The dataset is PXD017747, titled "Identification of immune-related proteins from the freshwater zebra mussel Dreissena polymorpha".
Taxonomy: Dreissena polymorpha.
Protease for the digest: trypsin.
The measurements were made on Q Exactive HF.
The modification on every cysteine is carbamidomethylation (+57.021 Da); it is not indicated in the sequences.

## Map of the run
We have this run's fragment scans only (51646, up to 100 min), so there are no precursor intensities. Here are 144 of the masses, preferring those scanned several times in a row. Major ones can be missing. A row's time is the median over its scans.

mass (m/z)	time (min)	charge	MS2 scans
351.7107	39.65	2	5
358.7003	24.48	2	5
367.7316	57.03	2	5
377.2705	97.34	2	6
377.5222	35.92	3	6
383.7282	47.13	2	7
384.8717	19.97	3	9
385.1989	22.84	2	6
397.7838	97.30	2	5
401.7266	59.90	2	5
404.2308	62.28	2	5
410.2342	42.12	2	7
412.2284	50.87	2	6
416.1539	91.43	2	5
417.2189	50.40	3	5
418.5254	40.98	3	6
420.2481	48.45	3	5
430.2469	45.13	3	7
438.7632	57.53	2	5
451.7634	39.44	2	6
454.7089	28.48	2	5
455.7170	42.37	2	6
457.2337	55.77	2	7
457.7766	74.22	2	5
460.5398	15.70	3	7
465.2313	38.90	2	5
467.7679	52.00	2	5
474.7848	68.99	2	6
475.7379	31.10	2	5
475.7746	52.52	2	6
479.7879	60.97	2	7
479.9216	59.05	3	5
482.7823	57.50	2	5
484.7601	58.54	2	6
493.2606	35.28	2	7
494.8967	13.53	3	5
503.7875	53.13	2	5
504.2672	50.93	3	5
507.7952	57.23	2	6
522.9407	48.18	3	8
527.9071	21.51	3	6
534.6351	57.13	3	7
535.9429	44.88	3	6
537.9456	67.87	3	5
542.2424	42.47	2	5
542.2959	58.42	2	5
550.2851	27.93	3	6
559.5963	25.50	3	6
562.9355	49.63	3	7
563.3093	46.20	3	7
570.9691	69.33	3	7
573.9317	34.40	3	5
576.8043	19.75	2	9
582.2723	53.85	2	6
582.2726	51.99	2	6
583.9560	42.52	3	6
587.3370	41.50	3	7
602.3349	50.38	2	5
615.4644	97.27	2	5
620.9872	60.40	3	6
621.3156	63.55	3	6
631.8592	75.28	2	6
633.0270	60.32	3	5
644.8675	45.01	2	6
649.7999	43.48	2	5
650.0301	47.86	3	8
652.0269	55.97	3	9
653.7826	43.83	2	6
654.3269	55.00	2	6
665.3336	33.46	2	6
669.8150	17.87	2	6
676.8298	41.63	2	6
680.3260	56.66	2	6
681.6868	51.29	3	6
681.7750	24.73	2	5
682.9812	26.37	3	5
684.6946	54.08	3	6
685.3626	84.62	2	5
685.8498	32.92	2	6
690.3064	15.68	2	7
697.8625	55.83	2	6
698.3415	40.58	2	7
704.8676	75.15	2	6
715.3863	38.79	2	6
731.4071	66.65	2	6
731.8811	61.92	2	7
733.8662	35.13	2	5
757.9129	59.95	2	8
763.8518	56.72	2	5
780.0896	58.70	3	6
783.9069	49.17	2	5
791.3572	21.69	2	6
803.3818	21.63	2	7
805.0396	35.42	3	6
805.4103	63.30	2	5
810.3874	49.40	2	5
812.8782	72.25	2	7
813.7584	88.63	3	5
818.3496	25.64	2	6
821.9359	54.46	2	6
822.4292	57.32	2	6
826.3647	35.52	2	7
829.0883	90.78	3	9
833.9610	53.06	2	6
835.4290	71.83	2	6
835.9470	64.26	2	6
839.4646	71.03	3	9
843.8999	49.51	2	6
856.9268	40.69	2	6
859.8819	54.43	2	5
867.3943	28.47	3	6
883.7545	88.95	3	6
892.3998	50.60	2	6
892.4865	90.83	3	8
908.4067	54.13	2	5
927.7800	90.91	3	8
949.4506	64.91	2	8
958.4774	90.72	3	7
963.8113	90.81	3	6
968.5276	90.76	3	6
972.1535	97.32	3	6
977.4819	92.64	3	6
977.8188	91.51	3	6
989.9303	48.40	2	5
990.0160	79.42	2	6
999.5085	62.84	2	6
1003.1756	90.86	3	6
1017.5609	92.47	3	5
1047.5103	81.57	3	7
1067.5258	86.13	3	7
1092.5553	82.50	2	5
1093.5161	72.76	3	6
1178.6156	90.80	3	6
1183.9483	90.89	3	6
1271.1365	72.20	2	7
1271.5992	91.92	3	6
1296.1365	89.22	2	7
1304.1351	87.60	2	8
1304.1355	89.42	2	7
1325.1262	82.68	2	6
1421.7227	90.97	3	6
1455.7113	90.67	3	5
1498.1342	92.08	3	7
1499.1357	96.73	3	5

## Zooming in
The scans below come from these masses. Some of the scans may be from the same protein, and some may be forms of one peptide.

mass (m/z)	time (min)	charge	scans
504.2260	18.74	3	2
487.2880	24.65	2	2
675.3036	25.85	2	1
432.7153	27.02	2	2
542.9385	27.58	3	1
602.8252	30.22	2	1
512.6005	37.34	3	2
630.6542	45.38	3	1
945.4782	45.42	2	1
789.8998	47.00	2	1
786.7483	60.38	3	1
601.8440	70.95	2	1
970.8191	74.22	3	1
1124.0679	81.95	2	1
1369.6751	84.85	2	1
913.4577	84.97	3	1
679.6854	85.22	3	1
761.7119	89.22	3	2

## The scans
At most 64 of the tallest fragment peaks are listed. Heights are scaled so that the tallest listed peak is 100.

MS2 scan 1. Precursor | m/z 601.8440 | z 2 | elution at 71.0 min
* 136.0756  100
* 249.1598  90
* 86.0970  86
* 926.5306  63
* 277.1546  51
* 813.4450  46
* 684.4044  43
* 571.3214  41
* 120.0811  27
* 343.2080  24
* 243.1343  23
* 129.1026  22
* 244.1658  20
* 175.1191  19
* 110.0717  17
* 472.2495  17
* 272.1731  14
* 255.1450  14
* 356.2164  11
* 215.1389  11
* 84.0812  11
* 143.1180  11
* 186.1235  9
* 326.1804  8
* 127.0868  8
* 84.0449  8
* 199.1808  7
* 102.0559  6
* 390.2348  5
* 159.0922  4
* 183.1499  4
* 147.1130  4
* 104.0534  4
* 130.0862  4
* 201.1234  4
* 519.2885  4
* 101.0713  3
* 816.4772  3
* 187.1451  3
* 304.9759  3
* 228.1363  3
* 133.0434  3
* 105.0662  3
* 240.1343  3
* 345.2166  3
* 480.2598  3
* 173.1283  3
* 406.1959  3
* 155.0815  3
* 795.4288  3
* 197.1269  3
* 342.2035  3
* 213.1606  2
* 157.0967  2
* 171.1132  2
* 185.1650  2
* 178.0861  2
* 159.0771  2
Possible peptides:
* YLLEIVEAPR (very strong, 99%)
From: Ig-like domain-containing protein (DPMN_147890, A0A9D4FEI8)
Fragment assignments: 175.12 y1, 272.17 y2, 343.21 y3, 472.25 y4, 571.32 y5, 684.40 y6, 813.45 y7, 926.53 y8, 277.15 b2, 390.23 b3, 519.29 b4, 255.15 y2-NH3, 326.18 y3-NH3, 795.43 y7-H2O, 249.16 a2, 185.17 int. IV-CO, 213.16 int. IV, 215.14 int. LE-CO, 243.13 int. LE, 342.20 int. EIV, 356.22 int. LLE, 84.04 immonium E-H2O, 86.10 immonium L/I, 102.06 immonium E, 136.08 immonium Y

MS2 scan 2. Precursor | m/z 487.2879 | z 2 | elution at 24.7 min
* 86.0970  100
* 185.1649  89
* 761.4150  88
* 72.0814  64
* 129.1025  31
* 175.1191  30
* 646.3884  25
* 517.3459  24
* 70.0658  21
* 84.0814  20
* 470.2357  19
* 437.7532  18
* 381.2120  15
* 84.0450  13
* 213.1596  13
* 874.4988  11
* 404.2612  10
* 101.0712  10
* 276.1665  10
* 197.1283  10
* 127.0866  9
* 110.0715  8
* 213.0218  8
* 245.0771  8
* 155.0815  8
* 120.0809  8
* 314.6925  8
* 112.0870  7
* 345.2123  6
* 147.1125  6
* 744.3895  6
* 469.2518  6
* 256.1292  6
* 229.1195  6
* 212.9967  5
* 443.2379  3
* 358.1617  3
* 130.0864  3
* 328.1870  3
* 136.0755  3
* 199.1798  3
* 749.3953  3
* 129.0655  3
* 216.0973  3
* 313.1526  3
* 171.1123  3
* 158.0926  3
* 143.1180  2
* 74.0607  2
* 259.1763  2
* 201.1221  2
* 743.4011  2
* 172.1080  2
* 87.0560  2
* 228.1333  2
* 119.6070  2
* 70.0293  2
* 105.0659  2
Possible peptides: no reliable match

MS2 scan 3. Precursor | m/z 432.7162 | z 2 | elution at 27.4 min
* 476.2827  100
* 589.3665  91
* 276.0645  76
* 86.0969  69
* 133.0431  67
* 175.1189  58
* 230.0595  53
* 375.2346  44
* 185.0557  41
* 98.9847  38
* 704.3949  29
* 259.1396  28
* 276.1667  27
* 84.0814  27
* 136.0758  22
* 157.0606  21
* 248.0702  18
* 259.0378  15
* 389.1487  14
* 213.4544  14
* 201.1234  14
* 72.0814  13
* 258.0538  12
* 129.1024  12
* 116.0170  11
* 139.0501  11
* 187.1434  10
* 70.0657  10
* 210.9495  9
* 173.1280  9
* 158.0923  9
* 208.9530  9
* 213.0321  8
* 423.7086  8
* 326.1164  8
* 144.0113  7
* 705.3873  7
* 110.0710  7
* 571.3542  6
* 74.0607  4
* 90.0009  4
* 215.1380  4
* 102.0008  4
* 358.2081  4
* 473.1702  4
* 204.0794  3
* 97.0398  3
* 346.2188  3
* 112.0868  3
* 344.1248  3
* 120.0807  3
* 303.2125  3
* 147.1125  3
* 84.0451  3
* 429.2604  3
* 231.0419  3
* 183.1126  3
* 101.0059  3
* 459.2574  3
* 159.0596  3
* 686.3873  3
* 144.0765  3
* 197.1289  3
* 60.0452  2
Possible peptides:
* CDLTVTR (very strong, 99%)
From: Secreted protein (DPMN_039099, A0A9D4RNV3)
Fragment assignments: 175.12 y1, 276.17 y2, 375.23 y3, 476.28 y4, 589.37 y5, 704.39 y6, 276.06 b2, 389.15 b3, 158.09 y1-NH3, 259.14 y2-NH3, 358.21 y3-NH3, 459.26 y4-NH3, 571.35 y5-H2O, 686.39 y6-H2O, 258.05 b2-H2O, 133.04 a1, 248.07 a2, 423.71 precursor-H2O++, 173.13 int. TV-CO, 183.11 int. TV-H2O, 187.14 int. LT-CO, 197.13 int. LT-H2O, 201.12 int. TV, 215.14 int. LT, 72.08 immonium V, 74.06 immonium T, 86.10 immonium L/I, 112.09 immonium R-NH3

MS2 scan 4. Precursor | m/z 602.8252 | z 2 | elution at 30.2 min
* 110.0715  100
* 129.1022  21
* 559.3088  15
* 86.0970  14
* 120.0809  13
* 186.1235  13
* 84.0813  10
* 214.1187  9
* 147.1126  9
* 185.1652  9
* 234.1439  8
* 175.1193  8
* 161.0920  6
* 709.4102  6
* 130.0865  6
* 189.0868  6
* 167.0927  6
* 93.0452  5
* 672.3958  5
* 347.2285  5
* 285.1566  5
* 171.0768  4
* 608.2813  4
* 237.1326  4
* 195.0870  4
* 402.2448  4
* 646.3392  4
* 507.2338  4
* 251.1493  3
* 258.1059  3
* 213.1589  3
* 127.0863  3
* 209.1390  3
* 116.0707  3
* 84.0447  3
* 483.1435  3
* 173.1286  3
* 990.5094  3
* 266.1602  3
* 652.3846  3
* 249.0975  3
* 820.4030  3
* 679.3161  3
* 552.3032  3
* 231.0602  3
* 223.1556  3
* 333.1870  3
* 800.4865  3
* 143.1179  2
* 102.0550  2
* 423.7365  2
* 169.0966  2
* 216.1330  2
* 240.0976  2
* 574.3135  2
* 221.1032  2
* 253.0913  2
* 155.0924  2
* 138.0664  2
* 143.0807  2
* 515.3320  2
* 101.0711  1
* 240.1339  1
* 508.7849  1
Possible peptides:
* TSSEKIPDLSK (very strong, 99%)
From: Uncharacterized protein (DPMN_153281, A0A9D4J852)
Fragment assignments: 147.11 y1, 234.14 y2, 347.23 y3, 559.31 y5, 672.40 y6, 800.49 y7, 508.78 y9++, 552.30 y10++, 189.09 b2, 646.34 b6, 129.10 y1-H2O, 130.09 y1-NH3, 216.13 y2-H2O, 171.08 b2-H2O, 258.11 b3-H2O, 161.09 a2, 84.04 immonium E-H2O, 84.08 immonium K-NH3, 86.10 immonium L/I, 102.06 immonium E

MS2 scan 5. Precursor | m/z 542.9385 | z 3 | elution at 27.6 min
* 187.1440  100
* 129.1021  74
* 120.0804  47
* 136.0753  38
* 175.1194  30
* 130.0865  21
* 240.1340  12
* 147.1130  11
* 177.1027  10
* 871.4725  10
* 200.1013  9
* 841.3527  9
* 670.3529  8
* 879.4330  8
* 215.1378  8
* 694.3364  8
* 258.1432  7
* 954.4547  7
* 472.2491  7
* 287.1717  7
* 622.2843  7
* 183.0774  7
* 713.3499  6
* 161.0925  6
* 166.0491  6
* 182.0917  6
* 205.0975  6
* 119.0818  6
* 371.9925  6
Possible peptides: none found

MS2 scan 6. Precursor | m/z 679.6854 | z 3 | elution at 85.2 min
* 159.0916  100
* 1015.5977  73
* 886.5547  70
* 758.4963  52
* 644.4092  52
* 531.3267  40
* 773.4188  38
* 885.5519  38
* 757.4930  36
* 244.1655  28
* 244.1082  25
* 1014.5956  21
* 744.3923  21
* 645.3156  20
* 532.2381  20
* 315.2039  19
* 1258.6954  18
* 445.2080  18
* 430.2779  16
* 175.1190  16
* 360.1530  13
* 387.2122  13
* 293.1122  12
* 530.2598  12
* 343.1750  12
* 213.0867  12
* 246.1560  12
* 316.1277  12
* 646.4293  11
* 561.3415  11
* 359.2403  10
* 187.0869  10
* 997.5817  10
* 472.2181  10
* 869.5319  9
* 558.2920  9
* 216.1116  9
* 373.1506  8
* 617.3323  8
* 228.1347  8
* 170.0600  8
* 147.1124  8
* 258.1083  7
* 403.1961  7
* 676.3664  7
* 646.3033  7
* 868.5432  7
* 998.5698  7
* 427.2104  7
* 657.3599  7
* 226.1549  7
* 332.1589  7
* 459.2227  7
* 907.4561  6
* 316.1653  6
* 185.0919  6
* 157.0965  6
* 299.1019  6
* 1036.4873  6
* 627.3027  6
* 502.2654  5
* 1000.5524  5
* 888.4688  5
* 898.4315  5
Possible peptides:
* SPFAEIVYELNPDFVAPK with an M+1 precursor (very strong, 99%)
From: Asparagine--tRNA ligase, cytoplasmic (DPMN_115453, A0A9D4QSH3)
Fragment assignments: 147.11 y1, 244.17 y2, 315.20 y3, 561.34 y5, 676.37 y6, 773.42 y7, 387.21 y7++, 1000.55 y9, 185.09 b2, 332.16 b3, 403.20 b4, 532.24 b5, 645.32 b6, 744.39 b7, 907.46 b8, 1036.49 b9, 226.15 y2-H2O, 157.10 a2, 617.33 a6, 316.17 int. PFA, 360.15 int. PDF, 445.21 int. PFAE, 459.22 int. PDFV, 530.26 int. PDFVA, 558.29 int. PFAEI, 657.36 int. PFAEIV

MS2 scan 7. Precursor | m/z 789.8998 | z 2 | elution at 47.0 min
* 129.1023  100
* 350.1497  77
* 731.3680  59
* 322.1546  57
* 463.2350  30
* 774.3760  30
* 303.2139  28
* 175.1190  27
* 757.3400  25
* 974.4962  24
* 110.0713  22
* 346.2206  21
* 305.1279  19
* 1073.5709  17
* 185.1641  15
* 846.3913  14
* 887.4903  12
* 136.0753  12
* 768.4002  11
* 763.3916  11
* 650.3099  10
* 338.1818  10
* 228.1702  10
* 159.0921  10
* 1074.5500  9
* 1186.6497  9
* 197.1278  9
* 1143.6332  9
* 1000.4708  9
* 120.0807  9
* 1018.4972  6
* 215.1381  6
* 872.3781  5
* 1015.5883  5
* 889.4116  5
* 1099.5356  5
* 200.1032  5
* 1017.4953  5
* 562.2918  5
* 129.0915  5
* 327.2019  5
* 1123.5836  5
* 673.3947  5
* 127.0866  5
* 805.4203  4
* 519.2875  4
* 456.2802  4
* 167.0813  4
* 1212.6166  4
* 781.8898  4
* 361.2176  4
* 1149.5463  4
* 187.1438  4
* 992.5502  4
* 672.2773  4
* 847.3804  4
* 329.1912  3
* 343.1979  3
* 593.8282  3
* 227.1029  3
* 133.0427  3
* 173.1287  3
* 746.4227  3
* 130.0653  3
Possible peptides:
* WYIVKDPDTDK[Carbamyl]R (weak, 50%)
* WYIVK[Carbamyl]DPDTDKR (very weak, 30%)
The fragments leave the site open.
From: Secreted protein (DPMN_039099, A0A9D4RNV3), if the peptide is right
Fragment assignments for the leading candidate: 175.12 y1, 346.22 y2, 774.38 y6, 889.41 y7, 350.15 b2, 463.24 b3, 805.42 b6, 1017.50 b8, 329.19 y2-NH3, 757.34 y6-NH3, 872.38 y7-NH3, 1099.54 y9-NH3, 1212.62 y10-NH3, 1000.47 b8-NH3, 322.15 a2, 343.20 int. VKD, 456.28 int. IVKD, 136.08 immonium Y, 159.09 immonium W, 1018.50 b8 iso1

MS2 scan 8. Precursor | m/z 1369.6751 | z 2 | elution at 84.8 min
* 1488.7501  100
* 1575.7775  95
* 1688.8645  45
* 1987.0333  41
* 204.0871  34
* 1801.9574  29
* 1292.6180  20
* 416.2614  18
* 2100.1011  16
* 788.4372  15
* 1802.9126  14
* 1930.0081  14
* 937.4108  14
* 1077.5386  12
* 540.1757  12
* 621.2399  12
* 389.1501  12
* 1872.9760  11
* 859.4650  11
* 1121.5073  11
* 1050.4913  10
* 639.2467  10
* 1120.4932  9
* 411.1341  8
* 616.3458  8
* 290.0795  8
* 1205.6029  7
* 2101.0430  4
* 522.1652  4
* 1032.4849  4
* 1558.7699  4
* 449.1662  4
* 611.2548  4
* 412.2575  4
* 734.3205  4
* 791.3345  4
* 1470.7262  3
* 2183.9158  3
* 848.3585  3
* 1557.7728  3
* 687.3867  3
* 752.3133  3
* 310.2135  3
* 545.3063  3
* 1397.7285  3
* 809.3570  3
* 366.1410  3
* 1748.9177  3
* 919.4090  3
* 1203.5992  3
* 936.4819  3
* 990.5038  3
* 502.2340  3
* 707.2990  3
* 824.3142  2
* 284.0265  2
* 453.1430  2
Possible peptides:
* SYCEVLGGALLSPVSQSMATAAEGALR (very strong, 99%)
From: C-type lectin domain-containing protein (DPMN_099164, A0A9D4R706)
Fragment assignments: 416.26 y4, 545.31 y5, 616.35 y6, 687.39 y7, 788.44 y8, 859.47 y9, 990.50 y10, 1077.54 y11, 1205.60 y12, 1292.62 y13, 1488.75 y15, 1575.78 y16, 1688.86 y17, 1801.96 y18, 1872.98 y19, 1930.01 y20, 1987.03 y21, 2100.10 y22, 411.13 b3, 540.18 b4, 639.25 b5, 809.36 b7, 937.41 b9, 1050.49 b10, 1470.73 y15-H2O, 1557.77 y16-H2O, 1558.77 y16-NH3, 522.17 b4-H2O, 621.24 b5-H2O, 734.32 b6-H2O, 791.33 b7-H2O, 848.36 b8-H2O, 919.41 b9-H2O, 1032.48 b10-H2O, 611.25 a5, 290.08 int. CE, 389.15 int. CEV, 453.14 int. YCE, 502.23 int. CEVL

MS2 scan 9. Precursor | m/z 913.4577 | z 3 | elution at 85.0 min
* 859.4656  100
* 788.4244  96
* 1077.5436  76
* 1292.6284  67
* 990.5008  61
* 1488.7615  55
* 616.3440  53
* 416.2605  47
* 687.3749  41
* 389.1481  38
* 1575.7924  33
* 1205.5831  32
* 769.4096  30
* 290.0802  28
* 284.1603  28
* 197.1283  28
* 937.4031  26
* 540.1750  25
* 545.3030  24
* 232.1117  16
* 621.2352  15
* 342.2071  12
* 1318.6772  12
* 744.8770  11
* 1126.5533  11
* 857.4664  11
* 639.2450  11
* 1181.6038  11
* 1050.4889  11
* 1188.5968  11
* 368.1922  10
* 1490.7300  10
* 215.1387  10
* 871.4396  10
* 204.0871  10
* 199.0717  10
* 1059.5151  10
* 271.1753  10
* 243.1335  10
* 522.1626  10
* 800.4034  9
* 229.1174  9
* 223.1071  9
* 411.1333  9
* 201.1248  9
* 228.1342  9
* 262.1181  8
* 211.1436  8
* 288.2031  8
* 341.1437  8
The same neutral mass as scan 8, in a different charge state and at about the same time. Shared peaks include that scan's y8, y9, y10, y11, y12, y13, y15 and y16.
Possible peptides:
* SYCEVLGGALLSPVSQSMATAAEGALR (very strong, 99%)
From: C-type lectin domain-containing protein (DPMN_099164, A0A9D4R706)
Fragment assignments: 288.20 y2, 416.26 y4, 545.30 y5, 616.34 y6, 687.37 y7, 788.42 y8, 859.47 y9, 990.50 y10, 1077.54 y11, 1205.58 y12, 1292.63 y13, 1488.76 y15, 744.88 y15++, 1575.79 y16, 411.13 b3, 540.18 b4, 639.25 b5, 937.40 b9, 1050.49 b10, 271.18 y2-NH3, 342.21 y3-NH3, 1059.52 y11-H2O, 522.16 b4-H2O, 621.24 b5-H2O, 223.11 a2, 197.13 int. PV, 201.12 int. LS, 228.13 int. LGG, 229.12 int. EV, 284.16 int. SPV, 290.08 int. CE, 389.15 int. CEV

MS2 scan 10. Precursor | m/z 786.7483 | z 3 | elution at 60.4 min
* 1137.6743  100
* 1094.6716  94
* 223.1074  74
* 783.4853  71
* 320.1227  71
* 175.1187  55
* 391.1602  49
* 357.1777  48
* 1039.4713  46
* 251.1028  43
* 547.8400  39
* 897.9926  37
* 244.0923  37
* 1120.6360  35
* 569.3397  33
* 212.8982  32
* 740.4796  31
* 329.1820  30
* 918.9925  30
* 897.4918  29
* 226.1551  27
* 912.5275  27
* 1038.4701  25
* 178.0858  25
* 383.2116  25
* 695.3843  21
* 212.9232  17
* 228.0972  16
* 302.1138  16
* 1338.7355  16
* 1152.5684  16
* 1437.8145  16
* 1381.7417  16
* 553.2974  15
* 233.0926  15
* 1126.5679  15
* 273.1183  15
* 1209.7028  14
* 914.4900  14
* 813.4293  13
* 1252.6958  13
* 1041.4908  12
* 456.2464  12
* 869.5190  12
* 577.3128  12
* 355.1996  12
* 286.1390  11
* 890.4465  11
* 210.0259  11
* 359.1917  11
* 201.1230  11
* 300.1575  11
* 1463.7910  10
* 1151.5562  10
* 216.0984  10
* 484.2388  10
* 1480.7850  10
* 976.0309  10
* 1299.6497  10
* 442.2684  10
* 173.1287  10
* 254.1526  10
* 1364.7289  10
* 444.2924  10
Possible peptides:
* YSSAIGDAIVEDPKEPAK[Carbamyl]LGVR (very weak, 25%)
* YSSAIGDAIVEDPK[Carbamyl]EPAKLGVR (very weak, 15%)
The fragments leave the site open.
From: Apolipoprotein D (DPMN_046107, A0A9D4D684), if the peptide is right
Fragment assignments for the leading candidate: 175.12 y1, 444.29 y4, 783.49 y7, 912.53 y8, 1137.67 y10, 569.34 y10++, 1252.70 y11, 1381.74 y12, 918.99 y17++, 251.10 b2, 1120.64 y10-NH3, 1364.73 y12-NH3, 1463.79 y13-NH3, 233.09 b2-H2O, 320.12 b3-H2O, 391.16 b4-H2O, 223.11 a2, 226.16 int. PK, 244.09 int. GDA, 286.14 int. IGD, 300.16 int. DAI, 329.18 int. SAIG, 355.20 int. PKE, 357.18 int. AIGD, 359.19 int. SSAI

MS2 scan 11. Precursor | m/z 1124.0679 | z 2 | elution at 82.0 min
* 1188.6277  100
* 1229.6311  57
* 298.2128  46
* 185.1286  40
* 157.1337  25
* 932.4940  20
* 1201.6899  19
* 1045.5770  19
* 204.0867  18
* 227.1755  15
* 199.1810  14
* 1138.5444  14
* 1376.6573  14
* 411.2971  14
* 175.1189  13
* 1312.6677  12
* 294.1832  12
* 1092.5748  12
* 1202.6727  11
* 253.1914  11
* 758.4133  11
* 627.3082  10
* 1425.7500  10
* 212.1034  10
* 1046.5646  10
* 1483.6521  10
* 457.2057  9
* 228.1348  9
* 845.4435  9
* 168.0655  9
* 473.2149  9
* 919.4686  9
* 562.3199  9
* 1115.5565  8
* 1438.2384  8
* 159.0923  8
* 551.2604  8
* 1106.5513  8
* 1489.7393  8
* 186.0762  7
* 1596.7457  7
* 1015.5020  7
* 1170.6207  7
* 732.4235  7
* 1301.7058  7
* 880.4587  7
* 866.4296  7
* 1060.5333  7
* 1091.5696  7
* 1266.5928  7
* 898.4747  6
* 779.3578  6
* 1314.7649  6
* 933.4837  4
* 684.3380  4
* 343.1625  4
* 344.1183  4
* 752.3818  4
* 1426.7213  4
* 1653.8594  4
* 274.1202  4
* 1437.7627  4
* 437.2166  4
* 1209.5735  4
Possible peptides:
* LTESVDLLM[Oxidation]PNVGEIIGGSMR (strong, 90%)
From: Asparagine--tRNA ligase, cytoplasmic (DPMN_115453, A0A9D4QSH3)
Fragment assignments: 175.12 y1, 919.47 y9, 1376.66 y13, 1489.74 y14, 1115.56 b10, 1229.63 b11, 1312.67 y13-CH4SO, 1425.75 y14-CH4SO, 1653.86 y16-CH4SO, 627.31 b6-H2O

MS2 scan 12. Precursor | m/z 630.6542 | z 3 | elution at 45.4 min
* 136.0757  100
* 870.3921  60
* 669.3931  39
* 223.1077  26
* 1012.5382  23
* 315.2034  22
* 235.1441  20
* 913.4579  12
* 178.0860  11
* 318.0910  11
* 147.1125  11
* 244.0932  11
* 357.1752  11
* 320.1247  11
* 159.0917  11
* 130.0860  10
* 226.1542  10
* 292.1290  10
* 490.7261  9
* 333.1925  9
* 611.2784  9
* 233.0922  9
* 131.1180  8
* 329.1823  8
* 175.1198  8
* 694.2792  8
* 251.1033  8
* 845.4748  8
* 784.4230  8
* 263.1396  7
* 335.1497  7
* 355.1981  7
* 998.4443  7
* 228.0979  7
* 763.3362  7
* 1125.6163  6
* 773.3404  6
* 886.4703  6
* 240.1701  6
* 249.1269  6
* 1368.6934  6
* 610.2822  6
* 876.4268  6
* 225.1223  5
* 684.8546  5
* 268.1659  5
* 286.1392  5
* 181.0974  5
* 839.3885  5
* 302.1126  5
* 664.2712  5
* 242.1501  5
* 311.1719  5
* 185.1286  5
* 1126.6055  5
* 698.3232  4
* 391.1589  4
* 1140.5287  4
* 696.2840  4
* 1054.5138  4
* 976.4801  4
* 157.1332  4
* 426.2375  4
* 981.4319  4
Possible peptides:
* YSSAIGDAIVEDPKEPAK (very strong, 99%)
From: Apolipoprotein D (DPMN_046107, A0A9D4D684)
Fragment assignments: 147.11 y1, 315.20 y3, 669.39 y6, 784.42 y7, 913.46 y8, 1012.54 y9, 1125.62 y10, 1368.69 y13, 684.85 y13++, 251.10 b2, 130.09 y1-NH3, 426.24 y4-H2O, 233.09 b2-H2O, 320.12 b3-H2O, 391.16 b4-H2O, 223.11 a2, 157.13 int. AI-CO, 185.13 int. AI, 226.15 int. PK, 242.15 int. AIG, 244.09 int. GDA, 286.14 int. IGD, 329.18 int. SAIG, 355.20 int. PKE, 357.18 int. AIGD, 136.08 immonium Y

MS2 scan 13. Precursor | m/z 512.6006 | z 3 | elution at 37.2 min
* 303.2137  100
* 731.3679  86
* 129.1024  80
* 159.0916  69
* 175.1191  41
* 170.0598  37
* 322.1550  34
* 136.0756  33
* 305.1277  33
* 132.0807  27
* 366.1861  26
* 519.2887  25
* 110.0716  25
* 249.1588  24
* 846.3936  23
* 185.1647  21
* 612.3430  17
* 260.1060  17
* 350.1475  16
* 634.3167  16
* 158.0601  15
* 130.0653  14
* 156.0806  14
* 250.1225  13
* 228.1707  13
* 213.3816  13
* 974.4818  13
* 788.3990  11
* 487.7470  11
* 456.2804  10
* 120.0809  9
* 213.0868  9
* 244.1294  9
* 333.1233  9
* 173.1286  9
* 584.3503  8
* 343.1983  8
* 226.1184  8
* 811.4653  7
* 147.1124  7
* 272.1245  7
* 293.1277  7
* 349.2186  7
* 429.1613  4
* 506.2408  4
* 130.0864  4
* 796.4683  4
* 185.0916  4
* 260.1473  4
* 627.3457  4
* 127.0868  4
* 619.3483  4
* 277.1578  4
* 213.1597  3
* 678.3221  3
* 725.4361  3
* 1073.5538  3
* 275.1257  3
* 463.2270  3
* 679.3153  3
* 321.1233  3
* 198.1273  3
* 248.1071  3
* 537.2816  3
Possible peptides:
* WYIVKDPDTDKR (very strong, 99%)
From: Secreted protein (DPMN_039099, A0A9D4RNV3)
Fragment assignments: 175.12 y1, 303.21 y2, 519.29 y4, 260.15 y4++, 634.32 y5, 731.37 y6, 366.19 y6++, 846.39 y7, 974.48 y8, 487.75 y8++, 1073.55 y9, 537.28 y9++, 350.15 b2, 463.23 b3, 788.40 b6-NH3, 322.16 a2, 185.09 int. DP-CO, 185.16 int. IV-CO, 213.09 int. DP, 213.16 int. IV, 228.17 int. VK, 244.13 int. KD, 343.20 int. VKD, 429.16 int. DPDT, 456.28 int. IVKD, 136.08 immonium Y, 159.09 immonium W

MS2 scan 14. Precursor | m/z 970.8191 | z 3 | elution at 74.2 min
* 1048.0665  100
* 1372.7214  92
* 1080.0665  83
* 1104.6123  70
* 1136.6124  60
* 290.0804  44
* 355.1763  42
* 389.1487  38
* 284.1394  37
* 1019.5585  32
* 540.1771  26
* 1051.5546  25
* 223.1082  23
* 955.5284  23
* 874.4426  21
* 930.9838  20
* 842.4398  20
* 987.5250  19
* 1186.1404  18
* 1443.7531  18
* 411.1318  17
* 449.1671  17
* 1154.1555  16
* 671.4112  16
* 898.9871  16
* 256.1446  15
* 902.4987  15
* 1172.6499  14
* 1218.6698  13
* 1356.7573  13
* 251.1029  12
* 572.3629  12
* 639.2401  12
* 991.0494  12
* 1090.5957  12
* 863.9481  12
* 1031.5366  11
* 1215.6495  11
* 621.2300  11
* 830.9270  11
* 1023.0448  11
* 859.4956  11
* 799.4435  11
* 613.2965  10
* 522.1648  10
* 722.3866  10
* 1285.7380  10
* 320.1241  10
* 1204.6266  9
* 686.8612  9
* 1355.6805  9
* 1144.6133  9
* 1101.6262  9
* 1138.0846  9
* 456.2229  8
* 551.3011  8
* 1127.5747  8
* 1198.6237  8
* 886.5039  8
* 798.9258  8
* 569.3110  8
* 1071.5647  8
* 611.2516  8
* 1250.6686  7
Relative to scan 9, this peptide measures about 172.08 Da heavier. The peaks in common include that scan's b3, b4 and b5. Moved by the same mass, divided by the ion's charge: that scan's y15++ to 830.93 (y16++ here).
Possible peptides:
* SYCEVLGGALLSPVSQSM[Oxidation]ATAAEGALRR (strong, 90%)
From: C-type lectin domain-containing protein (DPMN_099164, A0A9D4R706)
Fragment assignments: 572.36 y5, 830.93 y16++, 874.44 y17++, 930.98 y18++, 987.53 y19++, 1023.04 y20++, 1051.55 y21++, 1080.07 y22++, 1136.61 y23++, 1186.14 y24++, 1250.67 y25++, 251.10 b2, 411.13 b3, 540.18 b4, 639.24 b5, 798.93 y16-CH4SO++, 842.44 y17-CH4SO++, 898.99 y18-CH4SO++, 955.53 y19-CH4SO++, 991.05 y20-CH4SO++, 1019.56 y21-CH4SO++, 1048.07 y22-CH4SO++, 1104.61 y23-CH4SO++, 1218.67 y25-CH4SO++, 522.16 b4-H2O, 621.23 b5-H2O, 223.11 a2, 611.25 a5, 389.15 int. CEV

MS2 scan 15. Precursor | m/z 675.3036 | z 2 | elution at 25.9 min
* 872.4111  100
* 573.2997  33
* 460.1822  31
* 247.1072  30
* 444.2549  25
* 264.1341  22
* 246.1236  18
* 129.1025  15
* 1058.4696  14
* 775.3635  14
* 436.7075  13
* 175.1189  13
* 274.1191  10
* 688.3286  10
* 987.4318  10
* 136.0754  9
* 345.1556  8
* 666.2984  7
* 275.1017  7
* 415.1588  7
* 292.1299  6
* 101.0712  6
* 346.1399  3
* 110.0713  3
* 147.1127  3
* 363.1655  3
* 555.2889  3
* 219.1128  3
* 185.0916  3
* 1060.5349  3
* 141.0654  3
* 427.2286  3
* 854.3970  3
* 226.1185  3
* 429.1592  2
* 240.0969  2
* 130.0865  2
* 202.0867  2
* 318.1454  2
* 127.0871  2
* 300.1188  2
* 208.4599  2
Possible peptides:
* QYADPSDEPTAR (very strong, 99%)
From: mitogen-activated protein kinase (DPMN_122133, A0A9D4JU70)
Fragment assignments: 175.12 y1, 444.25 y4, 573.30 y5, 688.33 y6, 775.36 y7, 872.41 y8, 436.71 y8++, 987.43 y9, 1058.47 y10, 292.13 b2, 363.17 b3, 427.23 y4-NH3, 555.29 y5-H2O, 854.40 y8-H2O, 274.12 b2-H2O, 275.10 b2-NH3, 345.16 b3-H2O, 346.14 b3-NH3, 460.18 b4-H2O, 101.07 a1, 264.13 a2, 666.30 precursor-H2O++, 185.09 int. PS, 300.12 int. DPS, 429.16 int. PSDE, 136.08 immonium Y

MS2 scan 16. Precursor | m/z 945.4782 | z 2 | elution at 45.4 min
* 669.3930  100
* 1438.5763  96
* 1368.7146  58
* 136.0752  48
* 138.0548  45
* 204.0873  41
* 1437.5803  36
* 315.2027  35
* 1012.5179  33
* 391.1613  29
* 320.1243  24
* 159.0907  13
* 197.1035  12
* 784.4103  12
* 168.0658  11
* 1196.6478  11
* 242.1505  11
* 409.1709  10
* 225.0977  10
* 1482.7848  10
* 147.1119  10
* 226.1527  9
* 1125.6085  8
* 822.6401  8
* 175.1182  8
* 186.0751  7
Same neutral mass as scan 12, at another charge and at about the same time. Recurring here: scan 12's y1, y3, y6, y7, y9, y10 and y13.
Possible peptides:
* YSSAIGDAIVEDPKEPAK (very strong, 99%)
From: Apolipoprotein D (DPMN_046107, A0A9D4D684)
Fragment assignments: 147.11 y1, 315.20 y3, 669.39 y6, 784.41 y7, 1012.52 y9, 1125.61 y10, 1196.65 y11, 1368.71 y13, 409.17 b4, 320.12 b3-H2O, 391.16 b4-H2O, 226.15 int. PK, 242.15 int. AIG, 136.08 immonium Y

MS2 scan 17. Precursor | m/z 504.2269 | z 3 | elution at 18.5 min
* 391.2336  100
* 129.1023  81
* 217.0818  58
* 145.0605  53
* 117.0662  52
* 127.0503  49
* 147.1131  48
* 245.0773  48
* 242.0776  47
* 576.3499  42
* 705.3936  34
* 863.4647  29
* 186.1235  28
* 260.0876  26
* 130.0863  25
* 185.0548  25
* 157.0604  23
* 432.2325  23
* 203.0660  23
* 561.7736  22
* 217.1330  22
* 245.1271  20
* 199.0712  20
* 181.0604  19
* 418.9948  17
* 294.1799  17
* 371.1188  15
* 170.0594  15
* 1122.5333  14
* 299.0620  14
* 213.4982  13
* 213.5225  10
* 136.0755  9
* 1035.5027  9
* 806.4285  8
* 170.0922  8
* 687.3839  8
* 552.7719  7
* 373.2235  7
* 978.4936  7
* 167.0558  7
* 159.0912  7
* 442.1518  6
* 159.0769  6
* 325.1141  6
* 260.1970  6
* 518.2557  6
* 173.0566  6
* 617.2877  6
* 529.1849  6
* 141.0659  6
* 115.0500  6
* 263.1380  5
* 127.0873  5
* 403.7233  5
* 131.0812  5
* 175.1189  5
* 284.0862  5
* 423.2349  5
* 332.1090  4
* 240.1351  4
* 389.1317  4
Possible peptides:
* GSDESGDGTEGKPFK (very strong, 99%)
From: Asparagine--tRNA ligase, cytoplasmic (DPMN_115453, A0A9D4QSH3)
Fragment assignments: 147.11 y1, 294.18 y2, 391.23 y3, 576.35 y5, 705.39 y6, 806.43 y7, 403.72 y7++, 863.46 y8, 432.23 y8++, 978.49 y9, 1035.50 y10, 518.26 y10++, 1122.53 y11, 561.77 y11++, 145.06 b2, 260.09 b3, 389.13 b4, 129.10 y1-H2O, 130.09 y1-NH3, 373.22 y3-H2O, 687.38 y6-H2O, 423.23 y8-H2O++, 552.77 y11-H2O++, 617.29 y12-H2O++, 127.05 b2-H2O, 242.08 b3-H2O, 371.12 b4-H2O, 117.07 a2, 131.08 int. GT-CO, 141.07 int. GT-H2O, 159.08 int. GT, 173.06 int. GD, 185.05 int. SD-H2O, 186.12 int. GK, 199.07 int. ES-H2O, 203.07 int. SD, 217.08 int. ES, 217.13 int. PF-CO, 245.08 int. DE, 245.13 int. PF, 332.11 int. SDE

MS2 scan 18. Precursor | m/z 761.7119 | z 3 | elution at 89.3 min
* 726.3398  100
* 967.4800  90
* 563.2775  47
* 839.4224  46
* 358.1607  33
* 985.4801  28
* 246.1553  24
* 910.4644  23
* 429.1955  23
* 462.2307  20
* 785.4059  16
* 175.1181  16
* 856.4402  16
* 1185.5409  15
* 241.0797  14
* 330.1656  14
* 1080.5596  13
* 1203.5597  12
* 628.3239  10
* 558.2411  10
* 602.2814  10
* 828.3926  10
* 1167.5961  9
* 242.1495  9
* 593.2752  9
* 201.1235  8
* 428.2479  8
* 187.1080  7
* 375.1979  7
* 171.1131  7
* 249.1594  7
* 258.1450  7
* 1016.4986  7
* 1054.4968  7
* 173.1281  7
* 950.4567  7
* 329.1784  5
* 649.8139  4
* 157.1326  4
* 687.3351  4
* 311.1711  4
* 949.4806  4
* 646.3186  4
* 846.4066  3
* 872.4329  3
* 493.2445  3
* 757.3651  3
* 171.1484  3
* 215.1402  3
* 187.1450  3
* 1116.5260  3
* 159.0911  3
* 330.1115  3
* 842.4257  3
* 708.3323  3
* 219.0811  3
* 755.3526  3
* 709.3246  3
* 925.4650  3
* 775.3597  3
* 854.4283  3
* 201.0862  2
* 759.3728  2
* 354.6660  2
Possible peptides:
* [Acetyl]-TDVAEKVAEMSLGALYTSEAR (very strong, 99%)
From: Asparagine--tRNA ligase, cytoplasmic (DPMN_115453, A0A9D4QSH3)
Fragment assignments: 175.12 y1, 246.16 y2, 375.20 y3, 462.23 y4, 563.28 y5, 726.34 y6, 839.42 y7, 910.46 y8, 967.48 y9, 1080.56 y10, 1167.60 y11, 649.81 y12++, 358.16 b3, 429.20 b4, 558.24 b5, 785.41 b7, 856.44 b8, 985.48 b9, 493.24 b9++, 1116.53 b10, 1203.56 b11, 602.28 b11++, 687.34 b13++, 708.33 y6-H2O, 354.67 y6-H2O++, 949.48 y9-H2O, 950.46 y9-NH3, 854.43 y16-H2O++, 241.08 b2-H2O, 1185.54 b11-H2O, 593.28 b11-H2O++, 330.17 a3, 171.11 int. VA, 173.13 int. SL-CO, 201.09 int. AE, 201.12 int. SL, 219.08 int. MS, 242.15 int. LGA, 258.15 int. EK, 311.17 int. AEK-H2O, 329.18 int. AEK, 428.25 int. VAEK

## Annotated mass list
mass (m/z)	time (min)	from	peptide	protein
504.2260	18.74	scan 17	GSDESGDGTEGKPFK	Asparagine--tRNA ligase, cytoplasmic (A0A9D4QSH3)
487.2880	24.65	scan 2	unknown	-
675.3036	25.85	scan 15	QYADPSDEPTAR	mitogen-activated protein kinase (A0A9D4JU70)
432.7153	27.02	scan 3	CDLTVTR	Secreted protein (A0A9D4RNV3)
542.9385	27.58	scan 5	unknown	-
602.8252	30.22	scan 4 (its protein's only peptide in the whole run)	TSSEKIPDLSK	Uncharacterized protein (A0A9D4J852) (rests on one peptide)
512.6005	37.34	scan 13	WYIVKDPDTDKR	Secreted protein (A0A9D4RNV3)
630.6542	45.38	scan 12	YSSAIGDAIVEDPKEPAK	Apolipoprotein D (A0A9D4D684)
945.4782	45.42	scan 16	YSSAIGDAIVEDPKEPAK	Apolipoprotein D (A0A9D4D684)
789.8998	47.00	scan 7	WYIVKDPDTDK[Carbamyl]R (uncertain)	Secreted protein (A0A9D4RNV3), if the peptide is right
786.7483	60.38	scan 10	YSSAIGDAIVEDPKEPAK[Carbamyl]LGVR (only a guess)	Apolipoprotein D (A0A9D4D684), if the peptide is right
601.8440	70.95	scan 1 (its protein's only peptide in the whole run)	YLLEIVEAPR	Ig-like domain-containing protein (A0A9D4FEI8) (rests on one peptide)
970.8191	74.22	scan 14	SYCEVLGGALLSPVSQSM[Oxidation]ATAAEGALRR	C-type lectin domain-containing protein (A0A9D4R706)
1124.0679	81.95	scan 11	LTESVDLLM[Oxidation]PNVGEIIGGSMR	Asparagine--tRNA ligase, cytoplasmic (A0A9D4QSH3)
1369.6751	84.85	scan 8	SYCEVLGGALLSPVSQSMATAAEGALR	C-type lectin domain-containing protein (A0A9D4R706)
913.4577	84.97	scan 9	SYCEVLGGALLSPVSQSMATAAEGALR	C-type lectin domain-containing protein (A0A9D4R706)
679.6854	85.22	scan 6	SPFAEIVYELNPDFVAPK with an M+1 precursor	Asparagine--tRNA ligase, cytoplasmic (A0A9D4QSH3)
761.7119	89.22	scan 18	[Acetyl]-TDVAEKVAEMSLGALYTSEAR	Asparagine--tRNA ligase, cytoplasmic (A0A9D4QSH3)

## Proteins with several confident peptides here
- Scans 3 and 13: 2 peptides of Secreted protein (DPMN_039099, A0A9D4RNV3). These scans cover residues 57-63 and 67-78 of its 150 residues. Scan 7 may belong here too.
- Scans 6, 11, 17 and 18: 4 peptides of Asparagine--tRNA ligase, cytoplasmic (DPMN_115453, A0A9D4QSH3). These scans cover residues 2-37, 377-394 and 467-487 of its 557 residues.
- Scans 8, 9 and 14: 2 peptides of C-type lectin domain-containing protein (DPMN_099164, A0A9D4R706). These scans cover residues 49-76 of its 200 residues.